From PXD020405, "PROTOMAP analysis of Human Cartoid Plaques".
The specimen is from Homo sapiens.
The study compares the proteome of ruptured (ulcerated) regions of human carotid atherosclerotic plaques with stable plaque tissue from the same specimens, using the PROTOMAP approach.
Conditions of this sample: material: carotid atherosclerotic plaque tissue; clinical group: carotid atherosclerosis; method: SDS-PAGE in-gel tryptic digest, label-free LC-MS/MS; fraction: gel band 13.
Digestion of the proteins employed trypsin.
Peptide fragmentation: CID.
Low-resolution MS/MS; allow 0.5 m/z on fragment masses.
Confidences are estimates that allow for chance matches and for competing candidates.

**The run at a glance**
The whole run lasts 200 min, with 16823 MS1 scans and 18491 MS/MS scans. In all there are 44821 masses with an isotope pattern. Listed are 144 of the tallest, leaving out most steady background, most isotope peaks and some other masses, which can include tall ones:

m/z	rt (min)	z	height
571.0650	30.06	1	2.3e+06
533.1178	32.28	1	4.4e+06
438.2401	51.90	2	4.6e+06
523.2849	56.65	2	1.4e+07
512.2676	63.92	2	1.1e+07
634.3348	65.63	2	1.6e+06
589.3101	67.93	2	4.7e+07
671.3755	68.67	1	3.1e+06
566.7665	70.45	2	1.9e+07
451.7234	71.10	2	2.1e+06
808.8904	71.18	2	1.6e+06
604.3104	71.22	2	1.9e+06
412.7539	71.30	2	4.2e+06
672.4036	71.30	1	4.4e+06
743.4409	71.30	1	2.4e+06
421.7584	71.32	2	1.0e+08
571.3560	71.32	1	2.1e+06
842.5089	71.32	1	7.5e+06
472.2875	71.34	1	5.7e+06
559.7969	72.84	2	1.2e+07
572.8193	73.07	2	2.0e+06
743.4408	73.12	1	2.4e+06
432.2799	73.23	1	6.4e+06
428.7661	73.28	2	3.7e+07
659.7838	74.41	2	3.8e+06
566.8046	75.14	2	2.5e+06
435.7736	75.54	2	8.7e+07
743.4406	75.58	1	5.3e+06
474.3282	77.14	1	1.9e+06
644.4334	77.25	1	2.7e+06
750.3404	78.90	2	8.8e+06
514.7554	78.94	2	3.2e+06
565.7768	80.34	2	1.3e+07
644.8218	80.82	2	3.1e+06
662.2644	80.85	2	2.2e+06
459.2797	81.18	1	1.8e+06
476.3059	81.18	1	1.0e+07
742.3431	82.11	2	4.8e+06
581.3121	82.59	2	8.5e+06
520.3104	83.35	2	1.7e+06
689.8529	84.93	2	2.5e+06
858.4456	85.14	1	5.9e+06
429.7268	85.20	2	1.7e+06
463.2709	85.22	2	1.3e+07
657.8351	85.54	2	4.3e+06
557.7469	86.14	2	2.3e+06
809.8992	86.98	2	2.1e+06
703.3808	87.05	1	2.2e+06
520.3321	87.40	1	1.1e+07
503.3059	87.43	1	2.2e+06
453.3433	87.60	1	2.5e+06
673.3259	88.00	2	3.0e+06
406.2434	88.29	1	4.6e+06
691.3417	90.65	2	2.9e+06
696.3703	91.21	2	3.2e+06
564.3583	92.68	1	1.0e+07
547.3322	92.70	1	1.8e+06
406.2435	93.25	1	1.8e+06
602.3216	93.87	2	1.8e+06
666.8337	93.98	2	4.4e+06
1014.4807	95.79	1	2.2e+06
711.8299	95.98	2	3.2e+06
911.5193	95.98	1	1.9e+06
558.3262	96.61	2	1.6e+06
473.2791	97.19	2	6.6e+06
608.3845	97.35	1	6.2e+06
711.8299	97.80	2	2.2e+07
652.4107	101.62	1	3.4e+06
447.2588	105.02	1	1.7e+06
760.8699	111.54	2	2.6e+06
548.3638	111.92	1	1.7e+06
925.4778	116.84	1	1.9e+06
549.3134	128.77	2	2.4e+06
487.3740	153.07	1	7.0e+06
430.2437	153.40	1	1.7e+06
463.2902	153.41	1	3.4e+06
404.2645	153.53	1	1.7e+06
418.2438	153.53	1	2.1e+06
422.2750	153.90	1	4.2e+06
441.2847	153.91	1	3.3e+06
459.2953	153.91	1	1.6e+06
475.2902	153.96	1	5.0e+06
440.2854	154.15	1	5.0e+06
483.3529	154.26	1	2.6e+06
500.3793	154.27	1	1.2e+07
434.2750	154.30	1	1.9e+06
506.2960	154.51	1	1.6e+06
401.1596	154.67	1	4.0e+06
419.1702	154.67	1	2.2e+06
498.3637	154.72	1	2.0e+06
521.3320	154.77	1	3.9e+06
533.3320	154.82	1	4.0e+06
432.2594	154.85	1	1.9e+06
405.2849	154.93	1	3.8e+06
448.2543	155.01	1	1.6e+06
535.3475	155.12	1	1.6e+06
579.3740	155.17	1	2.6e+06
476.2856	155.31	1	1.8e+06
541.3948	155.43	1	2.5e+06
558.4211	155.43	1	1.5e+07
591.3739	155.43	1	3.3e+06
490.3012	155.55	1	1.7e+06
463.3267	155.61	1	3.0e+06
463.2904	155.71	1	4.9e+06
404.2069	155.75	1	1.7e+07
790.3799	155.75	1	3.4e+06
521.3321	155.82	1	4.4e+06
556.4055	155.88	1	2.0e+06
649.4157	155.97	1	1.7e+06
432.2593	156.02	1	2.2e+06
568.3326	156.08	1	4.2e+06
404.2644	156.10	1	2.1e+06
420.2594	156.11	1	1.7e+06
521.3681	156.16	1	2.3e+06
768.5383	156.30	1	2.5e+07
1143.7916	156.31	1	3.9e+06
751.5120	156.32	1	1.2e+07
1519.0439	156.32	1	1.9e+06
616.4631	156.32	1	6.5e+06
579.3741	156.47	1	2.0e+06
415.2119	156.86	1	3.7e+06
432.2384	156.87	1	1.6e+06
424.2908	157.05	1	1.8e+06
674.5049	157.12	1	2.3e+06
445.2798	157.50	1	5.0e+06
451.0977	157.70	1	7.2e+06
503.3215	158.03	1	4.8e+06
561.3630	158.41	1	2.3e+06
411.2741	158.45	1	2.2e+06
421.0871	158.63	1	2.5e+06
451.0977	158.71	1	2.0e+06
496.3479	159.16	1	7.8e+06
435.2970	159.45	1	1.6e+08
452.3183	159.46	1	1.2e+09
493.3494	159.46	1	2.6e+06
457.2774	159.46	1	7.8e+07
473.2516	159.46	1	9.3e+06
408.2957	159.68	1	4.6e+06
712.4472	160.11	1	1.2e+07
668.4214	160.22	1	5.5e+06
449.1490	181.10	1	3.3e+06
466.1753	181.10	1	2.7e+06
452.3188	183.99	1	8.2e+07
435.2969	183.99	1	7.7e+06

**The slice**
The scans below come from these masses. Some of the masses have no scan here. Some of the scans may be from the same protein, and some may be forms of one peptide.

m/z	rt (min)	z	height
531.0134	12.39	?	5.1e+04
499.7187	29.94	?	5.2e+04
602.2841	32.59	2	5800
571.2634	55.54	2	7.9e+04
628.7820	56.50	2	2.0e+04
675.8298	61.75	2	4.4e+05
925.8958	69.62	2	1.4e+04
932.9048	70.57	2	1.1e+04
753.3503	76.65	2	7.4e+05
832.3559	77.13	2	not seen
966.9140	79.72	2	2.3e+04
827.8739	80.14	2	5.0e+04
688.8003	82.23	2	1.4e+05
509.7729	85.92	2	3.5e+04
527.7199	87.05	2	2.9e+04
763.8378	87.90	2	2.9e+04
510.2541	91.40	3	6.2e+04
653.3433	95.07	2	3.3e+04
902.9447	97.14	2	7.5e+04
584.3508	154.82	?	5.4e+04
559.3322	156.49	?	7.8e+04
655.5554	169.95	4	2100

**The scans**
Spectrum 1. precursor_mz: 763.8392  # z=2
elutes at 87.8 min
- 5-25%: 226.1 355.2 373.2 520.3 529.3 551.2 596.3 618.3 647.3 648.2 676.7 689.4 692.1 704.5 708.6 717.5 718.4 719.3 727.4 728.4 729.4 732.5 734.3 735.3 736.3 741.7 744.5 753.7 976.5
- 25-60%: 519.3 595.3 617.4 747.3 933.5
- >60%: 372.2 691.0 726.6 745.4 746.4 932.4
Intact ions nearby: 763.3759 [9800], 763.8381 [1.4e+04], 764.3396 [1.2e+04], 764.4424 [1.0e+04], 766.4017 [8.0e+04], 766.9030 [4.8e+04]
Marked peaks:
y_6 551.2
y_10 932.4
b_5 595.3
b_9 976.5
b_12++ +DAA 617.4
b_13++ +M[Oxidation] 691.0
b_14++ +A 726.6
b_5 isotope 596.3
y_10 isotope 933.5
Candidate: DWHGVPGQVDAAM[Oxidation]AG
Confidence: fairly confident
Alternative assignments: -

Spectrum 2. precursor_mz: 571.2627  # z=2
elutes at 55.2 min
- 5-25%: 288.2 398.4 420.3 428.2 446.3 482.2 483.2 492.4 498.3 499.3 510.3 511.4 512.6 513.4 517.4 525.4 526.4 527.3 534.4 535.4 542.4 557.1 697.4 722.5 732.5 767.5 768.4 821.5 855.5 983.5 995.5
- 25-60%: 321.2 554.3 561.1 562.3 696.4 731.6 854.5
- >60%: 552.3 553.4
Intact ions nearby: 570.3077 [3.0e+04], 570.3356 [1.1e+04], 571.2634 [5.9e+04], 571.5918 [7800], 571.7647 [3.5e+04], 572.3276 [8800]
Marked peaks:
y_2 +C[Propionamide]K 321.2
y_3 +V 420.3
y_5 +EF 696.4
y_6 +A 767.5
y_7 +S 854.5
y_8 +E 983.5
y_8++ 492.4
b_3 +TGE 288.2
b_5 +SA 446.3
b_7 +EF 722.5
b_8 +V 821.5
b_9 +C[Propionamide] 995.5
b_5-H2O 428.2
prec-H2O++ 562.3
y_5 isotope 697.4
y_6 isotope 768.4
y_7 isotope 855.5
Candidate: TGESAEFVC[Propionamide]K
Confidence: fairly confident
Alternative assignments: -

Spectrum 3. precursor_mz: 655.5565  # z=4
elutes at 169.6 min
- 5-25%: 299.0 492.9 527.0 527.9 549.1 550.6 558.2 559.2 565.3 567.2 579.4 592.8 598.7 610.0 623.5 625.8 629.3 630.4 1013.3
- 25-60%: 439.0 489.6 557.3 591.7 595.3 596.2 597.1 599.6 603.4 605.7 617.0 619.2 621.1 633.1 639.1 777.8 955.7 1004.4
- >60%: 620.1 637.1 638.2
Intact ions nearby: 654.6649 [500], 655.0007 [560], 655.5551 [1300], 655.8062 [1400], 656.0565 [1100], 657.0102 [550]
Marked peaks: no ion series assigned
Candidate: no confident match

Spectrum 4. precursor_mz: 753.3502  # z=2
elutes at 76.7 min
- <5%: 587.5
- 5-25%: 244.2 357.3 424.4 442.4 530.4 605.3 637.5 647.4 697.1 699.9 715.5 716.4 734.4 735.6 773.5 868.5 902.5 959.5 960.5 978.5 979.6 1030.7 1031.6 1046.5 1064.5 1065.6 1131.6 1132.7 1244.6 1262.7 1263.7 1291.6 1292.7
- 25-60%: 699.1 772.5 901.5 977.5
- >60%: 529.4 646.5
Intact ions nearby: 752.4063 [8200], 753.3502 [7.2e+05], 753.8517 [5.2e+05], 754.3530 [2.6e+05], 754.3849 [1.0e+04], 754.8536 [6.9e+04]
Marked peaks:
y_2 +PK 244.2
y_4 +PT 442.4
y_5 +S 529.4
y_6 +W 715.5
y_7 +G 772.5
y_8 +E 901.5
y_9 +E 1030.7
y_10 +T 1131.6
y_11 +C[Carbamidomethyl] 1291.6
y_11++ 646.5
y_12++ +T 697.1
b_5 605.3
b_6 +E 734.4
b_8 +GW 977.5
b_9 +S 1064.5
b_11 +PT 1262.7
y_4-H2O 424.4
y_11-H2O++ 637.5
b_3-H2O 357.3
b_5-H2O 587.5
b_6-H2O 716.4
b_8-H2O 959.5
b_9-H2O 1046.5
b_11-H2O 1244.6
y_5 isotope 530.4
y_7 isotope 773.5
y_8 isotope 902.5
b_8-H2O isotope 960.5
b_8 isotope 978.5
y_9 isotope 1031.6
b_9 isotope 1065.6
y_10 isotope 1132.7
b_11 isotope 1263.7
y_11 isotope 1292.7
Candidate: ITC[Carbamidomethyl]TEEGWSPTPK
Confidence: confident
Alternative assignments: -

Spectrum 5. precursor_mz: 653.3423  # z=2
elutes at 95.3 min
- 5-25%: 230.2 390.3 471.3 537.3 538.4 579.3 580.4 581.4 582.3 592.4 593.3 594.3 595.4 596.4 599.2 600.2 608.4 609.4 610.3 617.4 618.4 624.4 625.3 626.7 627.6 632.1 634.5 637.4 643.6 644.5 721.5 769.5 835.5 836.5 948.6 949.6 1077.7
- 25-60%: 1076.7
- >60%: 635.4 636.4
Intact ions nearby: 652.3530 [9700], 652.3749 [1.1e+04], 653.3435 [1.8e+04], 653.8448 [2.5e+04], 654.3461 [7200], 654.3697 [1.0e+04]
Marked peaks:
y_3 +QDK 390.3
y_4 +F 537.3
y_6 +AL 721.5
y_7 +N 835.5
y_8 +L 948.6
y_9 +Q 1076.7
b_2 +TQ 230.2
b_4 +QL 471.3
b_7 +NAL 769.5
prec-H2O++ 644.5
y_7 isotope 836.5
y_8 isotope 949.6
y_9 isotope 1077.7
Candidate: TQQLNALFQDK
Confidence: confident
Alternative assignments: -

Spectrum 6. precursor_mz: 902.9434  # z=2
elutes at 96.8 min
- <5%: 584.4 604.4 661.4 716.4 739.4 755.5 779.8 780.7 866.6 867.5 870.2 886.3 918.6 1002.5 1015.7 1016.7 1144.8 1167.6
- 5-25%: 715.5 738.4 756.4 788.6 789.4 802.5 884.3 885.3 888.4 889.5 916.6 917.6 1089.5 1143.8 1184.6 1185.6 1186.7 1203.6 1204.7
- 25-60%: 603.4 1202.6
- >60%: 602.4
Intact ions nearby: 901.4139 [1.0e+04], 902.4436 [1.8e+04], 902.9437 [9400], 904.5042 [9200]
Marked peaks: no ion series assigned
Candidate: unassigned

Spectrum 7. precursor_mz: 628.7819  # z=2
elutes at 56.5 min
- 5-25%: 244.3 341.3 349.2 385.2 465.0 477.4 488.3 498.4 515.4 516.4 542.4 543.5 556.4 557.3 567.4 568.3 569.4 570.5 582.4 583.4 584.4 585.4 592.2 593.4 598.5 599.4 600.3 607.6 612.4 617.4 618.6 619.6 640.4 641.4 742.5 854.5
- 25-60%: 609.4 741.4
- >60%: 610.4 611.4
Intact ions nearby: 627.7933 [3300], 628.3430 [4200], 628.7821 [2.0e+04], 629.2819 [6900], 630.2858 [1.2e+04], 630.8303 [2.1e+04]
Marked peaks:
y_2 +C[Carbamidomethyl]R[Methyl] 349.2
y_3 +Q 477.4
y_4 +Y 640.4
y_5 +T 741.4
y_6 +I 854.5
b_5 516.4
b_6 +T 617.4
b_4-H2O 385.2
b_5-H2O 498.4
b_6-H2O 599.4
y_4 isotope 641.4
y_5 isotope 742.5
Candidate: TGDEITYQC[Carbamidomethyl]R[Methyl]
Confidence: fairly confident
Alternative assignments: -

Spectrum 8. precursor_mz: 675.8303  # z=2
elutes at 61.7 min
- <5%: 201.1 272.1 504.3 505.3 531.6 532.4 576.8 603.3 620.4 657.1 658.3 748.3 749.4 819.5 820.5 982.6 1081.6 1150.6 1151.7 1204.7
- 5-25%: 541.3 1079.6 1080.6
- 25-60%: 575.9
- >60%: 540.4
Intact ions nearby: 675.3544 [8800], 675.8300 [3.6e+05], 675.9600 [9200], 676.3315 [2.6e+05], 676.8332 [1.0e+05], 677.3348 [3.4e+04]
Marked peaks:
y_4 505.3
y_5 +D 620.4
y_6 +Q 748.3
y_7 +A 819.5
y_8 +Y 982.6
y_9 +P 1079.6
y_9++ 540.4
y_10 +A 1150.6
y_10++ 575.9
b_3 +SLA 272.1
b_11 1204.7
a_5 504.3
y_6 isotope 749.4
y_7 isotope 820.5
y_9 isotope 1080.6
y_10 isotope 1151.7
Candidate: SLAPYAQDTQEK
Confidence: confident
Alternative assignments: -

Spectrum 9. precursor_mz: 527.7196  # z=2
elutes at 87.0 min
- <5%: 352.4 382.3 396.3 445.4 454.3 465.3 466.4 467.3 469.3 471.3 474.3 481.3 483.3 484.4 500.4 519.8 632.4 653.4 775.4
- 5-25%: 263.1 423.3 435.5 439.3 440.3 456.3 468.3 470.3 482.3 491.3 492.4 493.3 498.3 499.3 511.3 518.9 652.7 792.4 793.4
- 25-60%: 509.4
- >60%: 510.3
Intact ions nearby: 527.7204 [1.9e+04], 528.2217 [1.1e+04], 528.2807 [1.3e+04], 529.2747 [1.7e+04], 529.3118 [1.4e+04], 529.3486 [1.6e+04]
Marked peaks:
y_2 +PM[Oxidation] 263.1
y_3 +C[Carbamidomethyl] 423.3
b_6 632.4
b_7 +C[Carbamidomethyl] 792.4
b_5-H2O 467.3
b_5-NH3 468.3
b_7-NH3 775.4
prec-H2O++ 518.9
b_7 isotope 793.4
Candidate: VGVNDFC[Carbamidomethyl]PM[Oxidation]
Confidence: tentative
Alternative assignments: -

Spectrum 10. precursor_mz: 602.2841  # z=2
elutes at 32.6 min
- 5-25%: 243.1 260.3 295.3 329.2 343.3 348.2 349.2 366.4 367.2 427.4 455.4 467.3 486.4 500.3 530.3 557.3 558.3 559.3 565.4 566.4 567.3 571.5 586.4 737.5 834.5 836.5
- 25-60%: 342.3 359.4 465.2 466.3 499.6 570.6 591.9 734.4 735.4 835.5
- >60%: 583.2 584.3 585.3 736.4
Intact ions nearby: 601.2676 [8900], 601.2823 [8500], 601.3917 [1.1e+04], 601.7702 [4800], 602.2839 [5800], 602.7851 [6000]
Marked peaks:
y_5 567.3
y_7 +AP 735.4
b_7 734.4
Candidate: GWQPAPPPPPC[Carbamidomethyl]
Confidence: doubtful
Alternative assignments: SGTYGDRTESK via the M+3 peak, doubtful
The fragments do not clearly separate these candidates.

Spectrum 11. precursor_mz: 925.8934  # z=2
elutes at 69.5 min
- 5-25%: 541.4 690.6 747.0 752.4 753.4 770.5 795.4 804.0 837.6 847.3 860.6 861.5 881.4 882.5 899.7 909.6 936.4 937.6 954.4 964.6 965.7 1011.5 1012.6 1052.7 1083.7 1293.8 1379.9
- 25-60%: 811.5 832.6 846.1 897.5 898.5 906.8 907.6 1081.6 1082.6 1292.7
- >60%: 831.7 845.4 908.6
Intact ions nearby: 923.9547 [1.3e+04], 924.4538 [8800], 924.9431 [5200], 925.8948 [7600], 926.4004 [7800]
Marked peaks:
y_8 897.5
y_10 +PS 1081.6
y_12 +PN 1292.7
y_13 +S 1379.9
y_13++ 690.6
y_15++ +LN 804.0
b_7 770.5
b_9 +PS 954.4
b_7-H2O 752.4
b_9-H2O 936.4
b_5-H2O or y_10++ 541.4
y_8 isotope 898.5
y_10 isotope 1082.6
y_12 isotope 1293.8
Candidate: EDLNSPNPSPGGC[Carbamidomethyl]YDTK
Confidence: fairly confident
Alternative assignments: -

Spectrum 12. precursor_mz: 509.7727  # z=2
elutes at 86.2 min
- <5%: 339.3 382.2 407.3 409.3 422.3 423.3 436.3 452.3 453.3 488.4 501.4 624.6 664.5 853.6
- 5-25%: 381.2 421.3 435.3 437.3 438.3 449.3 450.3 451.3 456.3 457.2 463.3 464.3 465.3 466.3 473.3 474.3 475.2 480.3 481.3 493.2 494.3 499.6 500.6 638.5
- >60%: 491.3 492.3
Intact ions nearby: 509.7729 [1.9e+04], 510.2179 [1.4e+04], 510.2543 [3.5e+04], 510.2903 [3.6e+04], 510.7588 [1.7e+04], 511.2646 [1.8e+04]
Marked peaks:
y_3 +SQM[Oxidation] 381.2
b_3 +KPI 339.3
b_5 +WL 638.5
b_7 +SQ 853.6
prec-H2O++ 500.6
Candidate: KPIWLSQM[Oxidation]
Confidence: tentative
Alternative assignments: -

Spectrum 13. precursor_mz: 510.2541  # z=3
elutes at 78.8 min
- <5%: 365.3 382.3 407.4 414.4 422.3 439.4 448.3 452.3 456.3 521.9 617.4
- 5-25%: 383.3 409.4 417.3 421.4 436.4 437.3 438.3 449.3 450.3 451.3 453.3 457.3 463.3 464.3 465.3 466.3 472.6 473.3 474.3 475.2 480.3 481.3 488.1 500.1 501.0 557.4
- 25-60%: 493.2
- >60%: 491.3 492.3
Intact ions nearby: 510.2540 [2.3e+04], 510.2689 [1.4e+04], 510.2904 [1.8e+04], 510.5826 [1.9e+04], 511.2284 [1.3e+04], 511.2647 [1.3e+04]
Marked peaks:
y_7++ or b_8++ 457.3
Candidate: [Acetyl]-M[Oxidation]PTLDAPEERRR
Confidence: tentative
Alternative assignments: WNLEISLDSGHEK via the M+1 peak, doubtful
The fragments do not clearly separate these candidates.

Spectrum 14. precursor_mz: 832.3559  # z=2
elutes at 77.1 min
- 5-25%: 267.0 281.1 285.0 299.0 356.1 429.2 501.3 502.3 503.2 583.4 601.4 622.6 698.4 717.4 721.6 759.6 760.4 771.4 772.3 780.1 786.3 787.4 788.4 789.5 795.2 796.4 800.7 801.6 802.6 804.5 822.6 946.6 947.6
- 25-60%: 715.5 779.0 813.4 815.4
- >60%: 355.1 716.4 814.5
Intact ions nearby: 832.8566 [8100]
Marked peaks:
y_4 501.3
y_6 +GY 721.6
y_8 +PQ 946.6
y_11++ +C[Carbamidomethyl]M[Dioxidation]C[Carbamidomethyl] 715.5
y_8 isotope 947.6
Candidate: FSC[Carbamidomethyl]M[Dioxidation]C[Carbamidomethyl]PQGYQVVR
Confidence: tentative
Alternative assignments: -

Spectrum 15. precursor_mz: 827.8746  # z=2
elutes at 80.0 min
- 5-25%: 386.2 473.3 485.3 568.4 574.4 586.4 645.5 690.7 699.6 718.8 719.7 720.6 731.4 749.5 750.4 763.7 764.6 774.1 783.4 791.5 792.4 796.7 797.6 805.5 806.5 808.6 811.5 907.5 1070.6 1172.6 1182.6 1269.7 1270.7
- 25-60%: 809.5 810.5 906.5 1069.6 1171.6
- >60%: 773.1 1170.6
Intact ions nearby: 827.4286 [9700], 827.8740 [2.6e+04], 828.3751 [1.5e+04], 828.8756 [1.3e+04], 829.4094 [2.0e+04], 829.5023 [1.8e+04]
Marked peaks:
y_3 +YYK 473.3
y_4 +T 574.4
y_5 +A 645.5
y_6 +C[Carbamidomethyl] 805.5
y_7 +T 906.5
y_8 +Y 1069.6
y_9 +T 1170.6
y_10 +V 1269.7
y_11++ +Q 699.6
y_13++ +GE 792.4
b_4 386.2
b_5 +V 485.3
b_6 +T 586.4
b_7 +Y 749.5
b_11 1182.6
y_11-H2O++ 690.7
b_6-H2O 568.4
b_7-H2O 731.4
b_7 isotope 750.4
y_6 isotope 806.5
y_7 isotope 907.5
y_8 isotope 1070.6
y_9 isotope 1171.6
y_10 isotope 1270.7
Candidate: AGEQVTYTC[Carbamidomethyl]ATYYK
Confidence: confident
Alternative assignments: -

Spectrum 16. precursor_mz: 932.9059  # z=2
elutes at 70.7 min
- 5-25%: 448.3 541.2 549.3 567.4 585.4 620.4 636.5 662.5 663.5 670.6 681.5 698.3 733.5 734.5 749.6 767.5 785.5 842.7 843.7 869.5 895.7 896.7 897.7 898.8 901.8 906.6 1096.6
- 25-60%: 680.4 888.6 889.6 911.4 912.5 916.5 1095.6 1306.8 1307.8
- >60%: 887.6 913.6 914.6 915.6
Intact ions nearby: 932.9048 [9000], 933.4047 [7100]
Marked peaks:
y_8 911.4
y_10 +PS 1095.6
y_12 +PN 1306.8
b_5-H2O 541.2
y_8 isotope 912.5
y_10 isotope 1096.6
y_12 isotope 1307.8
Candidate: EDLNSPNPSPGGC[Propionamide]YDTK
Confidence: doubtful
Alternative assignments: -

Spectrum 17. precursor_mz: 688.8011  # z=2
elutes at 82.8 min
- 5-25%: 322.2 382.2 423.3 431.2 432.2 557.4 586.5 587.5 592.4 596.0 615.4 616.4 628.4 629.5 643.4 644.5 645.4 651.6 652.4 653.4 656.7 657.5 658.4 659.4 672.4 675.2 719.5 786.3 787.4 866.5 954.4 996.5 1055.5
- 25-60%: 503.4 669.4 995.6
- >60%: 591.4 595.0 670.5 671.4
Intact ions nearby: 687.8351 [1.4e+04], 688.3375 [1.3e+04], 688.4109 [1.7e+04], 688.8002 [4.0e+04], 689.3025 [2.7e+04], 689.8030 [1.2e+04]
Marked peaks:
y_2 +FR 322.2
y_3 +T 423.3
y_5 +PA 591.4
y_6 +Q 719.5
y_7 +M[Oxidation] 866.5
y_8 +E 995.6
b_2 +YW[Dioxidation] 382.2
b_5 +EM[Oxidation]Q 786.3
b_7 +PA 954.4
b_8 +T 1055.5
y_5 isotope 592.4
b_5 isotope 787.4
y_8 isotope 996.5
Candidate: YW[Dioxidation]EM[Oxidation]QPATFR
Confidence: fairly confident
Alternative assignments: -

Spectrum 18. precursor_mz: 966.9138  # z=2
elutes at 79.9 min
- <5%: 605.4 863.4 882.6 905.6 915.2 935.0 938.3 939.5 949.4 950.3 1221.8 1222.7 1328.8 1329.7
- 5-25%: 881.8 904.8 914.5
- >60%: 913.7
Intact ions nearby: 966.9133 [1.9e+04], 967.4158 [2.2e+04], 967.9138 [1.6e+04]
Marked peaks: no ion series assigned
Candidate: unknown

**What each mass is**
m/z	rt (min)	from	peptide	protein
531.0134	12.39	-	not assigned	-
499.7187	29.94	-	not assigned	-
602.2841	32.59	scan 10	GWQPAPPPPPC[Carbamidomethyl] (only a guess)	-
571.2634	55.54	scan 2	TGESAEFVC[Propionamide]K	CFHR1
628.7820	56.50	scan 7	TGDEITYQC[Carbamidomethyl]R[Methyl]	CFH
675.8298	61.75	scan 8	SLAPYAQDTQEK	APOA4
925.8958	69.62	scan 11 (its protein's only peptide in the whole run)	EDLNSPNPSPGGC[Carbamidomethyl]YDTK	PLBD1 (rests on one peptide)
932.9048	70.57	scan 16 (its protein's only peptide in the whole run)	EDLNSPNPSPGGC[Propionamide]YDTK (only a guess)	PLBD1, if the peptide is right (rests on one peptide)
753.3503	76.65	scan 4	ITC[Carbamidomethyl]TEEGWSPTPK	CFHR1 (or a close relative)
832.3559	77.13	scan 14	FSC[Carbamidomethyl]M[Dioxidation]C[Carbamidomethyl]PQGYQVVR (only a guess)	EFEMP1, if the peptide is right
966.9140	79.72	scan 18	not assigned	-
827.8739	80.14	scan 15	AGEQVTYTC[Carbamidomethyl]ATYYK	CFH
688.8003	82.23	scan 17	YW[Dioxidation]EM[Oxidation]QPATFR	ASPN
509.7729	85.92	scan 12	KPIWLSQM[Oxidation] (only a guess)	CD5L, if the peptide is right
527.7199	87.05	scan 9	VGVNDFC[Carbamidomethyl]PM[Oxidation] (only a guess)	BGN, if the peptide is right
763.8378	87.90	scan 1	DWHGVPGQVDAAM[Oxidation]AG	VTN
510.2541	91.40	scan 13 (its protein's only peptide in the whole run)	[Acetyl]-M[Oxidation]PTLDAPEERRR (uncertain)	KPNA7, if the peptide is right (rests on one peptide)
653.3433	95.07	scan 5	TQQLNALFQDK	APOA4
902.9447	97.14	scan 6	not assigned	-
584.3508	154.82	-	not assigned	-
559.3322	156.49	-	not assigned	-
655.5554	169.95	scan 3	not assigned	-

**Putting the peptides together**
- Scans 2 and 4: 2 peptides of Complement factor H-related protein 1 (CFHR1, Q03591). These scans cover residues 70-82 and 292-301 of its 330 residues. 1 of the peptides could also come from a close relative.
- Scans 5 and 8: 2 peptides of Apolipoprotein A-IV (APOA4, P06727). These scans cover residues 55-65 and 222-233 of its 396 residues.
- Scans 7 and 15: 2 peptides of Complement factor H (CFH, P08603). These scans cover residues 286-295 and 1010-1023 of its 1231 residues.